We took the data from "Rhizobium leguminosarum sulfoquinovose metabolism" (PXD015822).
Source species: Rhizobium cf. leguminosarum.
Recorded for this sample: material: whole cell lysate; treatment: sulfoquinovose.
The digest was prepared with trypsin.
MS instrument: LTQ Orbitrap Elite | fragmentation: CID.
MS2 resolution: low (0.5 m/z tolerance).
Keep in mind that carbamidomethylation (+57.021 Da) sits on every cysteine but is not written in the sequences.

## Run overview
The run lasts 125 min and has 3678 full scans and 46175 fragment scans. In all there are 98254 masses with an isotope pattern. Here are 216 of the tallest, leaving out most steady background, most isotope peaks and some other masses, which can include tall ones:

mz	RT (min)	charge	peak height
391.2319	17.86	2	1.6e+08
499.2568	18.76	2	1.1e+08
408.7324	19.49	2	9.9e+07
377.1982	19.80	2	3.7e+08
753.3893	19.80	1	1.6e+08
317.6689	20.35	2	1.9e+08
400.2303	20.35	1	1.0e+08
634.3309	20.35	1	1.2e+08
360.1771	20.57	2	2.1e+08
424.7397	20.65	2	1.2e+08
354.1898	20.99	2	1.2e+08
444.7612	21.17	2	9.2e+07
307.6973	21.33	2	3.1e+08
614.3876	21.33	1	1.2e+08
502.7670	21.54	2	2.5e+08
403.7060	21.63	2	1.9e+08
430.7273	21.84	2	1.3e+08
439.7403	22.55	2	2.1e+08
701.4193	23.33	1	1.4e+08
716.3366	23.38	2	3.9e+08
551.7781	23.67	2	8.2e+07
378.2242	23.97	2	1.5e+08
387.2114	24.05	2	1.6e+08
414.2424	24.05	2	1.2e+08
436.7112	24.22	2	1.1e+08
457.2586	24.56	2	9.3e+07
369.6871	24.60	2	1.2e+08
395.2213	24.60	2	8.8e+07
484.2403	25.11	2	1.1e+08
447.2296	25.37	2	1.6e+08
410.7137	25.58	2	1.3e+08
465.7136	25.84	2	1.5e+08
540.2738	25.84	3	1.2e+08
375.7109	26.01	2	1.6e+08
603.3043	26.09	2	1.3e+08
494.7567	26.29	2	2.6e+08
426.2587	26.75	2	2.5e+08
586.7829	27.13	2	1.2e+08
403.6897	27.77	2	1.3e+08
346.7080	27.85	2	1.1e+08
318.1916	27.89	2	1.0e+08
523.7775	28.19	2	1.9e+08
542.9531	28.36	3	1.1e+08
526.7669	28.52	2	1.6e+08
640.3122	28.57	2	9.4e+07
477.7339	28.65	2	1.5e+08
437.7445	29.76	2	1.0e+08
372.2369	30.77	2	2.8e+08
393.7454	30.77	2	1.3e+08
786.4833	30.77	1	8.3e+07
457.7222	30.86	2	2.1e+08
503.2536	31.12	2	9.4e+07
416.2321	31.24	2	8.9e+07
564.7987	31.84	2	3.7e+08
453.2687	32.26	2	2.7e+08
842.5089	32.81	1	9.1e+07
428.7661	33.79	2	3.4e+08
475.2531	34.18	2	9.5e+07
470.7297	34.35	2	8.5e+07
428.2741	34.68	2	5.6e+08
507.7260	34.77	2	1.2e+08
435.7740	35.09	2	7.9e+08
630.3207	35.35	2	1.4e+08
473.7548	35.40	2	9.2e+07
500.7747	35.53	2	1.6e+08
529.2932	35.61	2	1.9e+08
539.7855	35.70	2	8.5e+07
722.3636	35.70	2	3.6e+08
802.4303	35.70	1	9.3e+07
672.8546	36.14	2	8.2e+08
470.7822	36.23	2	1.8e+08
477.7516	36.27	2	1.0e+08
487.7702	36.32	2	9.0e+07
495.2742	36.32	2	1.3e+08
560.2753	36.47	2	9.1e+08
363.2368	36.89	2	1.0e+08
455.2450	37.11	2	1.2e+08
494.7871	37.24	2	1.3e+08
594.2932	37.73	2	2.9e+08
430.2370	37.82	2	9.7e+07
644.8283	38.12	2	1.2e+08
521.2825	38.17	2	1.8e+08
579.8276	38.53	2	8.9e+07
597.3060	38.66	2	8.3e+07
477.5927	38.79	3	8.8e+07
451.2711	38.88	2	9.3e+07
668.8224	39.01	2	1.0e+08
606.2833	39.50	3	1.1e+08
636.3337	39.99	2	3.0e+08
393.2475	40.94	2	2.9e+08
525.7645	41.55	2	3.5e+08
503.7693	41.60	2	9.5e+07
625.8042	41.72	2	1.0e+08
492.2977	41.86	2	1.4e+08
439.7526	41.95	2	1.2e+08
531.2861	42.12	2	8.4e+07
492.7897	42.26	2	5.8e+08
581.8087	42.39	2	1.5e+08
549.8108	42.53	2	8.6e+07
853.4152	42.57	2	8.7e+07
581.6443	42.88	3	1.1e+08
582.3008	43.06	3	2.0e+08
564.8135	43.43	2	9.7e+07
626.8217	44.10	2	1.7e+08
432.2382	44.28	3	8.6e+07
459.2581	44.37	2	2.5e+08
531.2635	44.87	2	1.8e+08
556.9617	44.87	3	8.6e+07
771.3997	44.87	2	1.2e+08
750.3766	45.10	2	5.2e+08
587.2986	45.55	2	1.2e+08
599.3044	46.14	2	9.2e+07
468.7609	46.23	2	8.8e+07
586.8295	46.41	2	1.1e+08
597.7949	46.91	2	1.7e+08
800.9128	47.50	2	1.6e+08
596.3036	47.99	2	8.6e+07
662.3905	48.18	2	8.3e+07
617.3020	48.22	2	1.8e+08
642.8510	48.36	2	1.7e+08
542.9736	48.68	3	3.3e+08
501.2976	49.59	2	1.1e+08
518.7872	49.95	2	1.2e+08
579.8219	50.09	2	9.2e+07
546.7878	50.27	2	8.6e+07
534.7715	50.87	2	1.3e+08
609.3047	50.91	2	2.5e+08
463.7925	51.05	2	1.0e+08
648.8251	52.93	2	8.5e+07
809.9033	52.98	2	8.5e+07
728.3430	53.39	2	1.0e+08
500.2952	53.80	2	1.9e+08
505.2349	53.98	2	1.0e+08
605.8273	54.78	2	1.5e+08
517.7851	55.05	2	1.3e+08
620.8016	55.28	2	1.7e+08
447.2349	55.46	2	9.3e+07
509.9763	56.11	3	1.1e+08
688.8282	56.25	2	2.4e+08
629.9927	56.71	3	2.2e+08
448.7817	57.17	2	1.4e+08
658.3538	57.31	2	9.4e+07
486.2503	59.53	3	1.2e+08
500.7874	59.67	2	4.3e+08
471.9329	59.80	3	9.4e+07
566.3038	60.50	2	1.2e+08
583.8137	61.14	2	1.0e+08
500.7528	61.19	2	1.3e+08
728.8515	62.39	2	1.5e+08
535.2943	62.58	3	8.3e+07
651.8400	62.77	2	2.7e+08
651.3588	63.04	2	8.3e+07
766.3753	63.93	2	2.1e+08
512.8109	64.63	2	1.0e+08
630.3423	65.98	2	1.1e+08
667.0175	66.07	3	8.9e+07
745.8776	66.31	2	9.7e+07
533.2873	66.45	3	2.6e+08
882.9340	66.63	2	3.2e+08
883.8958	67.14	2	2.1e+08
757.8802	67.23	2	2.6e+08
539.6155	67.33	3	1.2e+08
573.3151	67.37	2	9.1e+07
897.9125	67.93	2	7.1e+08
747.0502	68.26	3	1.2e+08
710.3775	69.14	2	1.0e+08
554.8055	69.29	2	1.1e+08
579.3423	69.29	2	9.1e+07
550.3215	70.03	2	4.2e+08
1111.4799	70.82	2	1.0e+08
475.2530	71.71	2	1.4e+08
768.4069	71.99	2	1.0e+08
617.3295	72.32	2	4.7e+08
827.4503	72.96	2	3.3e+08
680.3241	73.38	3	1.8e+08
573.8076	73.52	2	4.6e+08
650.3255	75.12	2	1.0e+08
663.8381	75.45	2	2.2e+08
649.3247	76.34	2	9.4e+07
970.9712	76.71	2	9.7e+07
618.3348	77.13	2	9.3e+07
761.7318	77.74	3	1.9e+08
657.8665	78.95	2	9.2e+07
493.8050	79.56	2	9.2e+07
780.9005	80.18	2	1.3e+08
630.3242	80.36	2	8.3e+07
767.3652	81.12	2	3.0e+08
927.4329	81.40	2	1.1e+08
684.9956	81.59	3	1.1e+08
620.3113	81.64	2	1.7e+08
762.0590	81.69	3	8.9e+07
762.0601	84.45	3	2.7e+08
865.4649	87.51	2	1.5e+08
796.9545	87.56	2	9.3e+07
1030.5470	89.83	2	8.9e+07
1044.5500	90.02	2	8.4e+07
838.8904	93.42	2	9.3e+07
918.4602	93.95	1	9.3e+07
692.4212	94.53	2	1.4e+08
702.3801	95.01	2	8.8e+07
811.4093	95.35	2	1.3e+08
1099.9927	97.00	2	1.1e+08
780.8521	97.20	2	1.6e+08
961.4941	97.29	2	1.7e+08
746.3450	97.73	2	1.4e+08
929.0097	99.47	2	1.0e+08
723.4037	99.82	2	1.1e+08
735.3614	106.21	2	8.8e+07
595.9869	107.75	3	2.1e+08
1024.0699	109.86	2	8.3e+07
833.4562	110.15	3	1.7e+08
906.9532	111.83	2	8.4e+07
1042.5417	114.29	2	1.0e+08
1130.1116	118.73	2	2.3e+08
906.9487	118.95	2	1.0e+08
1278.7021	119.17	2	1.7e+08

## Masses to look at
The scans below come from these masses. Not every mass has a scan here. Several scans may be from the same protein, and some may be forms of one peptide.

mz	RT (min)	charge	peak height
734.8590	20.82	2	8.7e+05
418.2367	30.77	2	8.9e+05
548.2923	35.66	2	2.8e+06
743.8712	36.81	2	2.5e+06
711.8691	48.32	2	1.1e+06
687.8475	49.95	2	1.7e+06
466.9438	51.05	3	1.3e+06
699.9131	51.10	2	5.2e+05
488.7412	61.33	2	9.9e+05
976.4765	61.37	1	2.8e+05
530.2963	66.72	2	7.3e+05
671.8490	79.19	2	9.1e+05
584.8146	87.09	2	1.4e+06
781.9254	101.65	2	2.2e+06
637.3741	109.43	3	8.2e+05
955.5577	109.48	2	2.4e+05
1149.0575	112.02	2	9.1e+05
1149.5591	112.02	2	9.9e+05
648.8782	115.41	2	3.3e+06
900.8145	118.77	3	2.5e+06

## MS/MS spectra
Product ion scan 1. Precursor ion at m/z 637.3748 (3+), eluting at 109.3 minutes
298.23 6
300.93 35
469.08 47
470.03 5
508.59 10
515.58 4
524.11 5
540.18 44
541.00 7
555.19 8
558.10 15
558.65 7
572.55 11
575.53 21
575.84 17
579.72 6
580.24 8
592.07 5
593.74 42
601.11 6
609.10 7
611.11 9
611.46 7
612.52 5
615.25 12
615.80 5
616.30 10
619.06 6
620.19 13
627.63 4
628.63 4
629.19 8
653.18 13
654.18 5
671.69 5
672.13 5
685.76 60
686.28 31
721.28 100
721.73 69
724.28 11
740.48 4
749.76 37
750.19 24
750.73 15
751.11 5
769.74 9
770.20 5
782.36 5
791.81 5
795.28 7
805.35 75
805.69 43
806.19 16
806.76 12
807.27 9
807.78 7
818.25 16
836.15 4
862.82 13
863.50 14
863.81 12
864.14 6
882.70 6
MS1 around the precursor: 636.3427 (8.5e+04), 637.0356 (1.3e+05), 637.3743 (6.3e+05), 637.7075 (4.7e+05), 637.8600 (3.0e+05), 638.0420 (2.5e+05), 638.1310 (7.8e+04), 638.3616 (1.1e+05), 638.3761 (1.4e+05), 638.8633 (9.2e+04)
Matched peaks: y(3) at 300.93; y(5) at 469.08; y(5)+i at 470.03; b(9)(2+) at 508.59; y(6) at 540.18; y(6)+i at 541.00; b(10)(2+) at 558.10; b(11)(2+) at 593.74; b(12)-H2O(2+) at 620.19; b(12)(2+) at 629.19; y(7) at 653.18; y(7)+i at 654.18; b(13)(2+) at 685.76; b(14)(2+) at 721.28; y(8) at 724.28; b(15)(2+) at 769.74; y(9) at 795.28; b(16)(2+) at 805.35
Leading candidate: HIPVLLDEVVAALAPAPGK (prob. 99%)
Protein: a variant or close relative of Ribosomal RNA small subunit methyltransferase H (rsmH, A0A154I7L2, Rhizobium leguminosarum)

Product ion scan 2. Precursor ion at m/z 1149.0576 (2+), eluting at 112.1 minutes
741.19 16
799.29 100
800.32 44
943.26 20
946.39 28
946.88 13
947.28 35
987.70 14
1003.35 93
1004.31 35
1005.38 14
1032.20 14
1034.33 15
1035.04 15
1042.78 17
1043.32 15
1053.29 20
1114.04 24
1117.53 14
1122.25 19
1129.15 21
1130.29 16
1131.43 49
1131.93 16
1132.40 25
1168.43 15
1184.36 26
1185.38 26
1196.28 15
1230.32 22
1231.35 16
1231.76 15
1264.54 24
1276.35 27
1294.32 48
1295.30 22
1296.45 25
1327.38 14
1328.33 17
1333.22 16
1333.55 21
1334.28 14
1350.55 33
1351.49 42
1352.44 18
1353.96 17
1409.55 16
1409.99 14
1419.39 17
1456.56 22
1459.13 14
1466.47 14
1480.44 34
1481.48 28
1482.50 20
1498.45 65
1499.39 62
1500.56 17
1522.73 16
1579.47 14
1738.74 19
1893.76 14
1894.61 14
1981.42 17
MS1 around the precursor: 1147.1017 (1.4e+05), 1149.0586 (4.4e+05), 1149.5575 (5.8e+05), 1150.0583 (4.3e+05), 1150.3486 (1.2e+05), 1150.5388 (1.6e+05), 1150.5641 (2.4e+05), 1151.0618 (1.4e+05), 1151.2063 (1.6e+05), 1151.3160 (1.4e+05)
Matched peaks: y(14)(2+) at 741.19; y(8) at 799.29; y(8)+i at 800.32; y(9) at 946.39; b(10) at 947.28; y(10) at 1003.35; y(10)+i at 1004.31; b(11) at 1034.33; b(13)-H2O at 1276.35; b(13) at 1294.32; b(13)+i at 1295.30; y(13) at 1350.55; b(14) at 1351.49; b(14)+i at 1352.44; b(15)-H2O at 1480.44; b(15)-H2O+i at 1481.48; b(15) at 1498.45; b(15)+i at 1499.39; y(17) at 1738.74; b(19) at 1893.76; b(19)+i at 1894.61
Leading candidate: TDAAAEAADMSLFGFPNLASLGK (prob. 90%)
Protein: Ribosomal RNA small subunit methyltransferase H (rsmH, A0A154I7L2, Rhizobium leguminosarum)

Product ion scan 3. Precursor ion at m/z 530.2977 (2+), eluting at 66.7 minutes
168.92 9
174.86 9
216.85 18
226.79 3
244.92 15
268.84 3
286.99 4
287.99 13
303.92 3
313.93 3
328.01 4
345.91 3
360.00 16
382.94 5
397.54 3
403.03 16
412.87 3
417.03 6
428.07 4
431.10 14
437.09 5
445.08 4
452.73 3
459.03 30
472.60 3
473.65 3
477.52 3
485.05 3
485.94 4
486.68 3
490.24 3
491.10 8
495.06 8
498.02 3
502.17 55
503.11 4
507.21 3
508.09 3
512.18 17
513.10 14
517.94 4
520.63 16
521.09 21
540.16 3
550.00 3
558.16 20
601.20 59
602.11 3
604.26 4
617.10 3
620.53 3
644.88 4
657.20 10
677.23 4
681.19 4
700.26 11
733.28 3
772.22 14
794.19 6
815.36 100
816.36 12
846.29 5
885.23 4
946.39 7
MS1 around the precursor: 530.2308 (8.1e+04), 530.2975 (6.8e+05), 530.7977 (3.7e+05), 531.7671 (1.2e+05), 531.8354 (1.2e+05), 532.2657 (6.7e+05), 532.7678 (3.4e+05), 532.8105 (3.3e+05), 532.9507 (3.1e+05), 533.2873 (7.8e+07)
Matched peaks: y(1) at 174.86; a(2) at 216.85; b(2) at 244.92; y(2) at 287.99; b(3) at 360.00; y(3) at 403.03; a(4) at 431.10; b(4) at 459.03; y(8)(2+) at 473.65; y(4) at 502.17; y(4)+i at 503.11; parent-H2O(2+) at 521.09; b(5)-H2O at 540.16; b(5) at 558.16; y(5) at 601.20; y(5)+i at 602.11; b(6) at 657.20; y(6) at 700.26; b(7) at 772.22; y(7) at 815.36; y(7)+i at 816.36; b(8) at 885.23; y(8) at 946.39
Leading candidate: IMDVVVDIR (prob. 99%)
Protein: dTDP-4-dehydrorhamnose 3,5-epimerase (rfbC, A0A7K3VDQ4, Rhizobium leguminosarum)

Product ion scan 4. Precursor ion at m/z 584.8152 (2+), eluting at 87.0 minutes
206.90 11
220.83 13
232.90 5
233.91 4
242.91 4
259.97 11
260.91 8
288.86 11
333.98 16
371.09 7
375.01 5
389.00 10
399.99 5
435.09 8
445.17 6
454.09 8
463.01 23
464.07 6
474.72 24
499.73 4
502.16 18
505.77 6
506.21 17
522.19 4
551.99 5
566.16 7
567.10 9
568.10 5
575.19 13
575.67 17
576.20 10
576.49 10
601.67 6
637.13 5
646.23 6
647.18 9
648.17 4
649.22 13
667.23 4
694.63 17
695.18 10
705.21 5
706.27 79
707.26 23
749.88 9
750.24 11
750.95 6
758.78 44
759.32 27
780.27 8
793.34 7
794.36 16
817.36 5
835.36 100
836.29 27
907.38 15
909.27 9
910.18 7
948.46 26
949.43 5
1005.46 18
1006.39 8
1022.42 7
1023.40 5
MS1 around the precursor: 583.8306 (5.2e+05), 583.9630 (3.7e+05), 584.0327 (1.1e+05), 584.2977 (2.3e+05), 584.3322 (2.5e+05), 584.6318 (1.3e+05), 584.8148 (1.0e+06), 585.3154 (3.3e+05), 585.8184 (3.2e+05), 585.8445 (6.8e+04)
Matched peaks: b(2) at 220.83; y(2) at 259.97; b(3) at 333.98; y(3)-H2O at 371.09; y(3) at 389.00; a(4) at 435.09; b(4)-H2O at 445.17; b(4) at 463.01; b(4)+i at 464.07; y(8)(2+) at 474.72; y(4) at 502.16; parent-H2O(2+) at 575.67; y(5) at 649.22; b(6) at 667.23; y(6) at 706.27; y(6)+i at 707.26; b(7) at 780.27; y(7)-H2O at 817.36; y(7) at 835.36; y(7)+i at 836.29; b(8) at 909.27; b(8)+i at 910.18; y(8) at 948.46; y(8)+i at 949.43; y(9) at 1005.46; y(9)+i at 1006.39; b(9) at 1022.42; b(9)+i at 1023.40
Leading candidate: YGIEGFLELK (prob. 99%)
Protein: NAD-dependent succinate-semialdehyde dehydrogenase (A4A59_028915, A0ACD5FEQ1, Rhizobium leguminosarum)

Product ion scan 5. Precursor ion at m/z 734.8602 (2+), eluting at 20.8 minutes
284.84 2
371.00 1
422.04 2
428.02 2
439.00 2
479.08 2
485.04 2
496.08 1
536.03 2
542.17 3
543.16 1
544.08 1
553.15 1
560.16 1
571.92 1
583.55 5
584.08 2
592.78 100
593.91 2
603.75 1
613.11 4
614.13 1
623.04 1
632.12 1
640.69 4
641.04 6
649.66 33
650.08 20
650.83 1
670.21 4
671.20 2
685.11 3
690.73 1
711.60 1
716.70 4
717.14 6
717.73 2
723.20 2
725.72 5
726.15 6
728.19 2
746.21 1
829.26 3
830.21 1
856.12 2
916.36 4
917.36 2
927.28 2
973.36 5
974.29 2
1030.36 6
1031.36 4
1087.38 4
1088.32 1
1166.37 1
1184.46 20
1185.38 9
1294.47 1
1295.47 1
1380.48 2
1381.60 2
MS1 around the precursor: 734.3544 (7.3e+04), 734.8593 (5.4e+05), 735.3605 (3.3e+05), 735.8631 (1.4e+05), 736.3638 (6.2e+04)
Matched peaks: y(6) at 542.17; y(6)+i at 543.16; y(14)(2+) at 592.78; y(7) at 613.11; y(7)+i at 614.13; y(15)-H2O(2+) at 640.69; y(15)(2+) at 649.66; y(16)(2+) at 685.11; parent-H2O(2+) at 725.72; y(9) at 829.26; y(9)+i at 830.21; b(10) at 856.12; y(10) at 916.36; y(10)+i at 917.36; y(11) at 973.36; y(11)+i at 974.29; y(12) at 1030.36; y(12)+i at 1031.36; y(13) at 1087.38; y(13)+i at 1088.32; y(14) at 1184.46; y(14)+i at 1185.38
Leading candidate: VANPGGGSTDAGGGPVR (prob. 99%)
Protein: Ribosomal RNA small subunit methyltransferase H (rsmH, A0A154I7L2, Rhizobium leguminosarum)

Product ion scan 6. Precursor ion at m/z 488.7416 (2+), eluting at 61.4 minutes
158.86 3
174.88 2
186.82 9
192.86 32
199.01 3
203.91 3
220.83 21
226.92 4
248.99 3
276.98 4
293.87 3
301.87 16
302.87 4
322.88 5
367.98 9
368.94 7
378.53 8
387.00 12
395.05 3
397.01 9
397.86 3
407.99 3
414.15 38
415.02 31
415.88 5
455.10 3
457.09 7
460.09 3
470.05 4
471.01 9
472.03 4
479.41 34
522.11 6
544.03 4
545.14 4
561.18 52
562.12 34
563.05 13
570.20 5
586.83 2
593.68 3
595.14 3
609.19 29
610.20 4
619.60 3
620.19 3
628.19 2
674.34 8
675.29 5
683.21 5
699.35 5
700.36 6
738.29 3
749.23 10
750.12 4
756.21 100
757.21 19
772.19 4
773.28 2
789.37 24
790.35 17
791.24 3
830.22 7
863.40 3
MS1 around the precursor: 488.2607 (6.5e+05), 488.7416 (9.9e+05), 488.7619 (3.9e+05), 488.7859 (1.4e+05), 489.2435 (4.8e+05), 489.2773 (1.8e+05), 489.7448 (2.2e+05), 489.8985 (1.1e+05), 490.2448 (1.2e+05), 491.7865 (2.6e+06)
Matched peaks: a(2) at 192.86; b(2) at 220.83; y(2)-NH3 at 276.98; b(3) at 367.98; y(6)(2+) at 378.53; b(4) at 455.10; y(7)(2+) at 460.09; parent-H2O(2+) at 479.41; y(4) at 522.11; y(5) at 609.19; y(5)+i at 610.20; b(6) at 683.21; y(6)-H2O at 738.29; y(6) at 756.21; y(6)+i at 757.21; b(7) at 830.22
Leading candidate: GYFSEVFK (prob. 98%)
Protein: dTDP-4-dehydrorhamnose 3,5-epimerase (rfbC, A0A7K3VDQ4, Rhizobium leguminosarum)

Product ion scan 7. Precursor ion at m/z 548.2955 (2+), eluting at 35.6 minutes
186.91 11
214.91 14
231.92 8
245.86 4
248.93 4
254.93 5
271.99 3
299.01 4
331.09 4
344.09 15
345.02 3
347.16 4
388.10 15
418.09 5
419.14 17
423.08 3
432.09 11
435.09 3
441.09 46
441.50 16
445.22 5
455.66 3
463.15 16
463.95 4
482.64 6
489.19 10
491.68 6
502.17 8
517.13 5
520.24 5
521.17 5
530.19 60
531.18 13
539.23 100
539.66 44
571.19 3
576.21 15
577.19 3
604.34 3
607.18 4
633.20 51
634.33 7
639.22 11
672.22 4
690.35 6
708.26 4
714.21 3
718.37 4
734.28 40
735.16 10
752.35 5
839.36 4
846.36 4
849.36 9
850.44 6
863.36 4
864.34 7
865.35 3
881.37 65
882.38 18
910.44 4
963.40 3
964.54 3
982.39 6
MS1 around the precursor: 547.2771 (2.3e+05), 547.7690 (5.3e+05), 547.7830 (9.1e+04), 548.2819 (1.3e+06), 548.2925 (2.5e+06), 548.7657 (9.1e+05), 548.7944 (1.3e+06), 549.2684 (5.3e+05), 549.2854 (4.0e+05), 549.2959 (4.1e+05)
Matched peaks: a(2) at 186.91; b(2) at 214.91; y(2) at 231.92; y(3) at 331.09; b(3)-H2O at 344.09; y(4) at 388.10; y(9)-H2O(2+) at 432.09; a(4) at 435.09; y(9)(2+) at 441.09; b(4)-H2O at 445.22; b(4) at 463.15; b(4)+i at 463.95; y(5) at 489.19; y(10)(2+) at 491.68; b(5)-H2O at 502.17; b(5) at 520.24; parent-H2O(2+) at 539.23; y(6) at 576.21; y(6)+i at 577.19; b(6) at 607.18; y(7) at 633.20; y(7)+i at 634.33; b(7) at 708.26; y(8) at 734.28; y(8)+i at 735.16; b(9)-H2O at 846.36; y(9)-H2O at 863.36; y(9) at 881.37; y(9)+i at 882.38; y(10) at 982.39
Leading candidate: ITFTGSTGVGR (prob. 90%)
Protein: NAD-dependent succinate-semialdehyde dehydrogenase (A4A59_028915, A0ACD5FEQ1, Rhizobium leguminosarum)

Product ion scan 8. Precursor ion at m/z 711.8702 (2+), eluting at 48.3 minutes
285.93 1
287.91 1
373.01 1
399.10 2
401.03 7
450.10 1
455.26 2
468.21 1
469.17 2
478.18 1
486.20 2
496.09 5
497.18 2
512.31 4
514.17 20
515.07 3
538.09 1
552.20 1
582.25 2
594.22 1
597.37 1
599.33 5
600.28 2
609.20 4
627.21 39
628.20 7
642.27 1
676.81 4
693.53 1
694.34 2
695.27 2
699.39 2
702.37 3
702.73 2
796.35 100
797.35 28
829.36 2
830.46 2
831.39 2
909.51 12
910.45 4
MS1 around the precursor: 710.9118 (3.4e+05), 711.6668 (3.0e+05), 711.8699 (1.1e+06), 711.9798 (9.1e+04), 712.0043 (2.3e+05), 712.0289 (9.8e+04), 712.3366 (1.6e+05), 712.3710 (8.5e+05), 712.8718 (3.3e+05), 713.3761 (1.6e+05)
Matched peaks: b(4) at 401.03; b(5)-H2O at 496.09; b(5)-H2O+i at 497.18; b(5) at 514.17; b(5)+i at 515.07; a(6) at 599.33; b(6)-H2O at 609.20; b(6) at 627.21; b(6)+i at 628.20; y(7) at 699.39; parent-H2O(2+) at 702.73; y(8) at 796.35; y(8)+i at 797.35; y(9) at 909.51; y(9)+i at 910.45
Leading candidate: IDGDIIPGPNAGQR (prob. 98%)
Protein: NAD-dependent succinate-semialdehyde dehydrogenase (A4A59_028915, A0ACD5FEQ1, Rhizobium leguminosarum)

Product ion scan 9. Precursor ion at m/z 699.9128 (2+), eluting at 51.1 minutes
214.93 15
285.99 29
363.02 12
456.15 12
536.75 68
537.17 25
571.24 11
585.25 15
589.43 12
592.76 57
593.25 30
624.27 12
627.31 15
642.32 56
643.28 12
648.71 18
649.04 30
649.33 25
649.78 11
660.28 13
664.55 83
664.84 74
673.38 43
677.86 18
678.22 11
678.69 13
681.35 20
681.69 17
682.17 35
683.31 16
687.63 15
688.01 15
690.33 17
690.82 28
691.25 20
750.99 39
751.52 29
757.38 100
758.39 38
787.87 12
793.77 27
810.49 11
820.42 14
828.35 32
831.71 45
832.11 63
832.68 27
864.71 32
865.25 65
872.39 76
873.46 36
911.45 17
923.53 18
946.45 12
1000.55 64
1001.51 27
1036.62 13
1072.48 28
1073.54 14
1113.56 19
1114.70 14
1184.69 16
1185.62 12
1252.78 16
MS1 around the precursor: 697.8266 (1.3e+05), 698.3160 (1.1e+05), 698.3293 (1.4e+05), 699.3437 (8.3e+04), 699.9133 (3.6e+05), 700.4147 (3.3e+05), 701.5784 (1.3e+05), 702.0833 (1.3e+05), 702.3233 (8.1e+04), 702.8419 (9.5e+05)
Matched peaks: b(3) at 285.99; y(3) at 363.02; y(5) at 589.43; y(11)(2+) at 592.76; b(6)-H2O at 624.27; b(6) at 642.32; y(12)(2+) at 649.33; y(6) at 660.28; parent-H2O(2+) at 690.82; y(7) at 757.38; y(7)+i at 758.39; b(8) at 810.49; y(8) at 872.39; y(8)+i at 873.46; b(9) at 923.53; y(9) at 1000.55; y(9)+i at 1001.51; b(10) at 1036.62; y(10) at 1113.56; y(10)+i at 1114.70; y(11) at 1184.69; y(11)+i at 1185.62; b(12) at 1252.78
Leading candidate: TLALKDPALLTDK (prob. 99%)
Protein: NAD-dependent succinate-semialdehyde dehydrogenase (A4A59_028915, A0ACD5FEQ1, Rhizobium leguminosarum)

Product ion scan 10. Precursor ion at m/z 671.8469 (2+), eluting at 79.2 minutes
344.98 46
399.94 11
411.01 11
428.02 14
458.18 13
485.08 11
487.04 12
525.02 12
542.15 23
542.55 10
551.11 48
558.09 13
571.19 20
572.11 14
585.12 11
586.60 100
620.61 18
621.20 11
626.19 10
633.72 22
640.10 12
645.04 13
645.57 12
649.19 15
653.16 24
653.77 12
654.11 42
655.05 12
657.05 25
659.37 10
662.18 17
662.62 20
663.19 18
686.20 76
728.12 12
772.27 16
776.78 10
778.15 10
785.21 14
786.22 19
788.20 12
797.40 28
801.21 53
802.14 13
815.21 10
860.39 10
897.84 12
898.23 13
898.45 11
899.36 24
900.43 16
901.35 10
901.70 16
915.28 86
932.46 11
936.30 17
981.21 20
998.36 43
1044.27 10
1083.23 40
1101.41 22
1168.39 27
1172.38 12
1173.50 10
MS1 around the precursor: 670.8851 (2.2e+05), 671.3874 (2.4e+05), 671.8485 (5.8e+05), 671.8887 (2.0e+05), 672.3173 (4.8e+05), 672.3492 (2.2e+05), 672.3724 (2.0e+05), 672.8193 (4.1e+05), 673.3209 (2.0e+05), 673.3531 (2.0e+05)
Matched peaks: y(3) at 344.98; b(4) at 428.02; y(4) at 458.18; b(5)-NH3 at 525.02; b(5) at 542.15; y(9)(2+) at 551.11; y(5)-H2O at 571.19; y(10)(2+) at 586.60; b(6)-NH3 at 640.10; b(6) at 657.05; parent-H2O(2+) at 662.62; y(6) at 686.20; y(7) at 801.21; y(7)+i at 802.14; y(8)-NH3 at 898.23; y(8) at 915.28; b(9) at 998.36; y(9) at 1101.41; b(11) at 1168.39; y(10) at 1172.38; y(10)+i at 1173.50
Leading candidate: GIAWNDPMIGIR (prob. 99%)
Protein: dTDP-4-dehydrorhamnose 3,5-epimerase (rfbC, A0A7K3VDQ4, Rhizobium leguminosarum)

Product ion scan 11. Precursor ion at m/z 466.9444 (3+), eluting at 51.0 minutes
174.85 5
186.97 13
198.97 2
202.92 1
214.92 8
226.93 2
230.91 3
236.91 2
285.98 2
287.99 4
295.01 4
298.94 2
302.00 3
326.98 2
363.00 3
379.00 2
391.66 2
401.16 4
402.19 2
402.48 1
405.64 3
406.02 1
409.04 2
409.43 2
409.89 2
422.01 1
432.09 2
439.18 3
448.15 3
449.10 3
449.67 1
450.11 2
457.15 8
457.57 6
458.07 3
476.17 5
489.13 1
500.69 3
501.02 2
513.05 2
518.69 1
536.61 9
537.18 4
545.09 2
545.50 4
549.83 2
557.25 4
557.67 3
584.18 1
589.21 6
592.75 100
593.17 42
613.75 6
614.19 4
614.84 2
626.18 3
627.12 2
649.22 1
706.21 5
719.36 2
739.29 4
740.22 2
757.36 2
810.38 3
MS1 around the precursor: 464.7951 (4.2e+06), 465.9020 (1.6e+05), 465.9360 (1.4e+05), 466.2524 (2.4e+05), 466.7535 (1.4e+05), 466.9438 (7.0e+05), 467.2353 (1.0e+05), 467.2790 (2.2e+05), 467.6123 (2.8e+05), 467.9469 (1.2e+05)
The same neutral mass as scan 9, in a different charge state and at about the same time. Shared peaks include scan 9's b(8), y(3), y(5) and y(11)(2+).
Matched peaks: a(2) at 186.97; b(2) at 214.92; y(5)(2+) at 295.01; y(3) at 363.00; b(8)(2+) at 405.64; y(4) at 476.17; y(9)(2+) at 500.69; y(10)(2+) at 557.25; y(5) at 589.21; y(11)(2+) at 592.75; b(7) at 739.29; b(7)+i at 740.22; b(8) at 810.38
Leading candidate: TLALKDPALLTDK (prob. 99%)
Protein: NAD-dependent succinate-semialdehyde dehydrogenase (A4A59_028915, A0ACD5FEQ1, Rhizobium leguminosarum)

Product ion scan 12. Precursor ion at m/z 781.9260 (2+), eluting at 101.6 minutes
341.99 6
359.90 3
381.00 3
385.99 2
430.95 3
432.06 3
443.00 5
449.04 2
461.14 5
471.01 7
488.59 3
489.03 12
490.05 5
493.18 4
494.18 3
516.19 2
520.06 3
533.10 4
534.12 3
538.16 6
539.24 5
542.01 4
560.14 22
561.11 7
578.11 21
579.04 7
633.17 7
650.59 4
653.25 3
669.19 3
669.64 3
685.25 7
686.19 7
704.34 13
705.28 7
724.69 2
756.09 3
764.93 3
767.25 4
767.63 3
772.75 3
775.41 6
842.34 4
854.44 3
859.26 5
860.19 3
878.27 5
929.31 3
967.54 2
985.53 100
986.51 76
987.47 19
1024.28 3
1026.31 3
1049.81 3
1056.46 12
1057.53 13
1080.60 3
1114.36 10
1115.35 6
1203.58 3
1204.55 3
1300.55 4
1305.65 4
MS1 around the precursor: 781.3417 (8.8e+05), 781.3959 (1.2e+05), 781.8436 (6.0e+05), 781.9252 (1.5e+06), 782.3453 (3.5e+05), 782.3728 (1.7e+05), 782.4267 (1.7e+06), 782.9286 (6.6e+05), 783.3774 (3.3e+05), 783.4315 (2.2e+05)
Matched peaks: b(3)-H2O at 341.99; b(4)-H2O at 489.03; b(4)-H2O+i at 490.05; y(9)(2+) at 493.18; y(4) at 494.18; b(5)-H2O at 560.14; b(5)-H2O+i at 561.11; b(5) at 578.11; b(5)+i at 579.04; y(6) at 704.34; y(6)+i at 705.28; y(7) at 775.41; b(8) at 859.26; b(8)+i at 860.19; y(9)-H2O at 967.54; y(9) at 985.53; y(9)+i at 986.51; y(10) at 1056.46; y(11) at 1203.58
Leading candidate: EETFAPLAPIISFK (prob. 99%)
Protein: NAD-dependent succinate-semialdehyde dehydrogenase (A4A59_028915, A0ACD5FEQ1, Rhizobium leguminosarum)

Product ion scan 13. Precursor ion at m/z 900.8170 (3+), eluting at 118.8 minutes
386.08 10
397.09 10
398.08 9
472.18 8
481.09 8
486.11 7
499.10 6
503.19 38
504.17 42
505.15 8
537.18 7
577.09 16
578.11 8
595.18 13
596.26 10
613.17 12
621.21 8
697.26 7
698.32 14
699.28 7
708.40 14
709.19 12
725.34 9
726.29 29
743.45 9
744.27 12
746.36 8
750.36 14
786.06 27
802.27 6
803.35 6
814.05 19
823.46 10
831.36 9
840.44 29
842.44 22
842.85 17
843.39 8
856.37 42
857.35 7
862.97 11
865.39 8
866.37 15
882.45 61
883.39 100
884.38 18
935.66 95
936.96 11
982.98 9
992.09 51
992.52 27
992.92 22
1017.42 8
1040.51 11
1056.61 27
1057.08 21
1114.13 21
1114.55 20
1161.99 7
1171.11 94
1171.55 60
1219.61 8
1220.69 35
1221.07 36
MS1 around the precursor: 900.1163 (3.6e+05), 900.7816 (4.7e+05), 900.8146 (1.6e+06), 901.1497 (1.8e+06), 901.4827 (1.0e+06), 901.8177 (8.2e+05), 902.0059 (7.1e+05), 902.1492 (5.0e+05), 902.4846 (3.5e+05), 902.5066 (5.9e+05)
Matched peaks: y(4) at 386.08; y(7) at 698.32; y(7)+i at 699.28; y(15)(2+) at 750.36; y(16)(2+) at 786.06; b(7) at 831.36; y(17)(2+) at 842.44; b(16)(2+) at 866.37; y(19)(2+) at 935.66; y(20)(2+) at 992.09; b(9) at 1017.42; y(11) at 1040.51; y(21)(2+) at 1056.61; y(22)(2+) at 1114.13; y(23)(2+) at 1171.11; y(24)(2+) at 1221.07
Leading candidate: IFVNDELGELAQALFAAEAALKPGGR (prob. 90%)
Protein: Ribosomal RNA small subunit methyltransferase H (rsmH, A0A154I7L2, Rhizobium leguminosarum)

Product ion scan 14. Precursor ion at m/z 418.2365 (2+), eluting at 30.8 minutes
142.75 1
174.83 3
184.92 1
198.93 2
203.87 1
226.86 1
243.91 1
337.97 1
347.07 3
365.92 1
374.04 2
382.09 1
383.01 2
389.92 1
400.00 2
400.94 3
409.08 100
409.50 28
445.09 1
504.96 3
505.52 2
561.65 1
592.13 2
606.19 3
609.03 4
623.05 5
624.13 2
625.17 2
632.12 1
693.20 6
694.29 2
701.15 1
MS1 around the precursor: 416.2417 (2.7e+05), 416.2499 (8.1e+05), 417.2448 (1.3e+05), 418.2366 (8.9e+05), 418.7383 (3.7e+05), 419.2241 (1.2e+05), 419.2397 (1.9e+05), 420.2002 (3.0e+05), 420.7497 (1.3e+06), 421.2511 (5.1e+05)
Matched peaks: y(7)(2+) at 347.07; y(8)(2+) at 383.01; parent-H2O(2+) at 409.08; y(6) at 592.13; y(7) at 693.20; y(7)+i at 694.29
Leading candidate: AATFAAVGK (prob. 65%); other (prob. 35%)
Protein: a variant or close relative of Ribosomal RNA small subunit methyltransferase H (rsmH, A0A154I7L2, Rhizobium leguminosarum), if the peptide is right

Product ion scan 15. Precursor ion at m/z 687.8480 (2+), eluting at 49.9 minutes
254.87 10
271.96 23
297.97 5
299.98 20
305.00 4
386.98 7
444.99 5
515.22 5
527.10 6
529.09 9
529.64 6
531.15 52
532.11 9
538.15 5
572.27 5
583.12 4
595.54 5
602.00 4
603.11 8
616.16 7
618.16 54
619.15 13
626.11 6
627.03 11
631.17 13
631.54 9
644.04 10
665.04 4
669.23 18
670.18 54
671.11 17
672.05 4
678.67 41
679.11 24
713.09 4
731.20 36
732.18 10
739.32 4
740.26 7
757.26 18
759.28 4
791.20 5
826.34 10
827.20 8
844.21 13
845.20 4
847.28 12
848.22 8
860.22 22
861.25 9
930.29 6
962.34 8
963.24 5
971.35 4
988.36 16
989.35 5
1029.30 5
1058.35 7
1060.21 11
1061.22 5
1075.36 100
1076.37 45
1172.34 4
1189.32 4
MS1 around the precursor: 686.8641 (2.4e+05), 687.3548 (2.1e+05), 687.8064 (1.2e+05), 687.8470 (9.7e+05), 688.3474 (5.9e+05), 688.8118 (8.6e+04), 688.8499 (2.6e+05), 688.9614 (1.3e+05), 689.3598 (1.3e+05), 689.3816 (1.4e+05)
Matched peaks: a(2) at 271.96; b(2) at 299.98; y(3) at 305.00; b(3) at 386.98; b(4) at 515.22; y(10)-H2O(2+) at 529.09; y(5) at 531.15; y(5)+i at 532.11; y(10)(2+) at 538.15; a(5) at 616.16; y(6) at 618.16; y(6)+i at 619.15; b(5)-H2O at 626.11; b(5)-NH3 at 627.03; b(5) at 644.04; parent-H2O(2+) at 678.67; y(7) at 731.20; y(7)+i at 732.18; b(6)-H2O at 739.32; b(6)-NH3 at 740.26; b(6) at 757.26; b(7)-H2O at 826.34; b(7) at 844.21; b(7)+i at 845.20; y(8) at 860.22; y(8)+i at 861.25; y(9)-NH3 at 971.35; y(9) at 988.36; y(9)+i at 989.35; y(10)-NH3 at 1058.35; y(10) at 1075.36; y(10)+i at 1076.37
Leading candidate: WLSQELSPETGK (prob. 99%)
Protein: dTDP-4-dehydrorhamnose 3,5-epimerase (rfbC, A0A7K3VDQ4, Rhizobium leguminosarum)

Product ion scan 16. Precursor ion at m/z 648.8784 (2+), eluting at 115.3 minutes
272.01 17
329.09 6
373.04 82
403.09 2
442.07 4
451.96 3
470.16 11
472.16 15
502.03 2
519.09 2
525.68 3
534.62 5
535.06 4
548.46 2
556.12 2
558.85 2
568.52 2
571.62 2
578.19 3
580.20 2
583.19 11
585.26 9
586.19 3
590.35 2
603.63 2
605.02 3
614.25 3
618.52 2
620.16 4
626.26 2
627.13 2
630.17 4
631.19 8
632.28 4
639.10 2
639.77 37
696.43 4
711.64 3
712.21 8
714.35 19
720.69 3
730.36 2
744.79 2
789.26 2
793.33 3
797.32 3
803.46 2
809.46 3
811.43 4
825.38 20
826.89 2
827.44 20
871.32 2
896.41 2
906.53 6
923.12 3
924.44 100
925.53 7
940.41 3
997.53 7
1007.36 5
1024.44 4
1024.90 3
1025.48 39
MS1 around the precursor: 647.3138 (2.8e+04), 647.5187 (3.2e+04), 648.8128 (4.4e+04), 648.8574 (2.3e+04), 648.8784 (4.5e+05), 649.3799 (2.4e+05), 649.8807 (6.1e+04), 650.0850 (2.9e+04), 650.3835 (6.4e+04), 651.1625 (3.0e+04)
Matched peaks: y(2) or a(3) at 272.01; a(4) at 329.09; y(3) at 373.04; a(5) at 442.07; b(5) at 470.16; y(4) at 472.16; b(6) at 583.19; y(5) at 585.26; y(5)+i at 586.19; parent-H2O(2+) at 639.77; b(7) at 712.21; y(6) at 714.35; y(7)-H2O at 809.46; b(8) at 825.38; y(7) at 827.44; a(9) at 896.41; b(9) at 924.44; b(9)+i at 925.53; y(8) at 940.41; b(10) at 1025.48
Leading candidate: DLAGLIELVTPR (prob. 65%); DLAGLIEIVTPR (prob. 30%)
Protein: Ribosomal RNA small subunit methyltransferase H (rsmH, A0A154I7L2, Rhizobium leguminosarum)

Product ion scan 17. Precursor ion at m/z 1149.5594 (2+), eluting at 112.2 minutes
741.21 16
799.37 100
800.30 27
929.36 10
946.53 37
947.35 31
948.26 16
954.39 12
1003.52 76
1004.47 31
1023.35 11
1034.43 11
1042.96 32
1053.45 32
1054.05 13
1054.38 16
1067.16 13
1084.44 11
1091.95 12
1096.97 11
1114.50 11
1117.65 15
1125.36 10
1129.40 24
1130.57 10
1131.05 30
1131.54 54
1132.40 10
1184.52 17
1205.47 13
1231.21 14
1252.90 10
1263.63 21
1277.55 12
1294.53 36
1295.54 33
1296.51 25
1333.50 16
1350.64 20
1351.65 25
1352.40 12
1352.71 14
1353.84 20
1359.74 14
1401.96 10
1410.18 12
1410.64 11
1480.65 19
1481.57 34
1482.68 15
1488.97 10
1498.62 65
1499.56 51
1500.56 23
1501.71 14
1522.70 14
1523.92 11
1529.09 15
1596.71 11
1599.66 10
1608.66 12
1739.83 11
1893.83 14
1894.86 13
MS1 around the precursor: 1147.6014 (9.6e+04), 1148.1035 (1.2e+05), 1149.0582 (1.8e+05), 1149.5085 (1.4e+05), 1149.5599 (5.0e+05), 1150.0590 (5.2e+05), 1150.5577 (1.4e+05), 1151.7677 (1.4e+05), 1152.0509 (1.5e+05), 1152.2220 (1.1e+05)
Matched peaks: y(8) at 799.37; y(8)+i at 800.30; b(10)-H2O at 929.36; y(9) at 946.53; y(10) at 1003.52; y(10)+i at 1004.47; b(11) at 1034.43; b(12)-H2O at 1129.40; b(12)-H2O+i at 1130.57; y(12) at 1263.63; b(13) at 1294.53; b(13)+i at 1295.54; b(14)-H2O at 1333.50; y(13) at 1350.64; b(14) at 1351.65; b(15)-H2O at 1480.65; y(14) at 1481.57; y(14)+i at 1482.68; b(15) at 1498.62; b(15)+i at 1499.56; y(15) at 1596.71; b(19) at 1893.83; b(19)+i at 1894.86
Leading candidate: TDAAAEAADMSLFGFPNLASLGK as its M+1 isotope (prob. 90%)
Protein: Ribosomal RNA small subunit methyltransferase H (rsmH, A0A154I7L2, Rhizobium leguminosarum)

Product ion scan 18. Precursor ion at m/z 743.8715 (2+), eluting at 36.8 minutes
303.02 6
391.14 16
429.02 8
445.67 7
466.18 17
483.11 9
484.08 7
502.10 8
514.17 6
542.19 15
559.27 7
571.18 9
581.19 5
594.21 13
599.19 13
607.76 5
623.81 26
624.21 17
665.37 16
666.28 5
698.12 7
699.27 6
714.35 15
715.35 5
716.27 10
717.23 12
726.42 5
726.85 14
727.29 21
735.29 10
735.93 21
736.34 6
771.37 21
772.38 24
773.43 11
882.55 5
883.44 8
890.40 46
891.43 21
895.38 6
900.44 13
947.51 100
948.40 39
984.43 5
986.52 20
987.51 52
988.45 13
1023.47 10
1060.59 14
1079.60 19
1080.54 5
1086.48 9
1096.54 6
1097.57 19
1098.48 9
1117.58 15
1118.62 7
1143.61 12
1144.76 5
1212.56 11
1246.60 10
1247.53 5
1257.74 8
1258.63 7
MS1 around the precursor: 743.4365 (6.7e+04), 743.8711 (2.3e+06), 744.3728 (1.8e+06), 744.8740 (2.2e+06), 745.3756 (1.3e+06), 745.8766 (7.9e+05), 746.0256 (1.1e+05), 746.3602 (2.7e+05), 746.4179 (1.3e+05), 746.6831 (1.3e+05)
Matched peaks: y(3) at 391.14; b(6)-H2O at 483.11; y(6) at 714.35; b(8) at 716.27; y(7) at 771.37; y(8)-NH3 at 882.55; y(9) at 986.52; b(12)-NH3 at 1079.60; b(12)-NH3+i at 1080.54; b(12) at 1096.54
Leading candidate: GTDAGVSQGPLIDEK (prob. 90%)
Protein: NAD-dependent succinate-semialdehyde dehydrogenase (A4A59_028915, A0ACD5FEQ1, Rhizobium leguminosarum)

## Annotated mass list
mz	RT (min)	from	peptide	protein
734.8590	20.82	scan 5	VANPGGGSTDAGGGPVR	rsmH
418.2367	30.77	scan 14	AATFAAVGK (uncertain)	a variant or close relative of rsmH, if the peptide is right
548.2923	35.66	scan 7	ITFTGSTGVGR	NAD-dependent succinate-semialdehyde dehydrogenase (A0ACD5FEQ1)
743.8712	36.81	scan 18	GTDAGVSQGPLIDEK	NAD-dependent succinate-semialdehyde dehydrogenase (A0ACD5FEQ1)
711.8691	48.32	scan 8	IDGDIIPGPNAGQR	NAD-dependent succinate-semialdehyde dehydrogenase (A0ACD5FEQ1)
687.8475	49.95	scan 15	WLSQELSPETGK	rfbC
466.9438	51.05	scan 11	TLALKDPALLTDK	NAD-dependent succinate-semialdehyde dehydrogenase (A0ACD5FEQ1)
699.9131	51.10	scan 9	TLALKDPALLTDK	NAD-dependent succinate-semialdehyde dehydrogenase (A0ACD5FEQ1)
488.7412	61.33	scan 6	GYFSEVFK	rfbC
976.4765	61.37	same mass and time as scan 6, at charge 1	GYFSEVFK	rfbC
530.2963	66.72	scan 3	IMDVVVDIR	rfbC
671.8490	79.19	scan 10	GIAWNDPMIGIR	rfbC
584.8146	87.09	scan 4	YGIEGFLELK	NAD-dependent succinate-semialdehyde dehydrogenase (A0ACD5FEQ1)
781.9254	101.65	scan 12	EETFAPLAPIISFK	NAD-dependent succinate-semialdehyde dehydrogenase (A0ACD5FEQ1)
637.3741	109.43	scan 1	HIPVLLDEVVAALAPAPGK	a variant or close relative of rsmH
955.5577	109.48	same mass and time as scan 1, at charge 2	HIPVLLDEVVAALAPAPGK	a variant or close relative of rsmH
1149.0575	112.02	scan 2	TDAAAEAADMSLFGFPNLASLGK	rsmH
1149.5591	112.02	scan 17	TDAAAEAADMSLFGFPNLASLGK as its M+1 isotope	rsmH
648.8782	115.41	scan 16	DLAGLIELVTPR (I or L uncertain)	rsmH
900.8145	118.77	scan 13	IFVNDELGELAQALFAAEAALKPGGR	rsmH

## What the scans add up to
- Scans 1, 2, 5, 13, 16 and 17: 5 peptides of Ribosomal RNA small subunit methyltransferase H (rsmH, A0A154I7L2, Rhizobium leguminosarum) or of its close relatives. Scan 14 may belong here too.
- Scans 3, 6, 10 and 15: 4 peptides of dTDP-4-dehydrorhamnose 3,5-epimerase (rfbC, A0A7K3VDQ4, Rhizobium leguminosarum). These scans cover residues 24-31, 81-89, 98-109 and 145-156 of its 192 residues.
- Scans 4, 7, 8, 9, 11, 12 and 18: 6 peptides of NAD-dependent succinate-semialdehyde dehydrogenase (A4A59_028915, A0ACD5FEQ1, Rhizobium leguminosarum). These scans cover residues 6-18, 132-145, 235-245, 327-341, 391-404 and 473-482 of its 489 residues.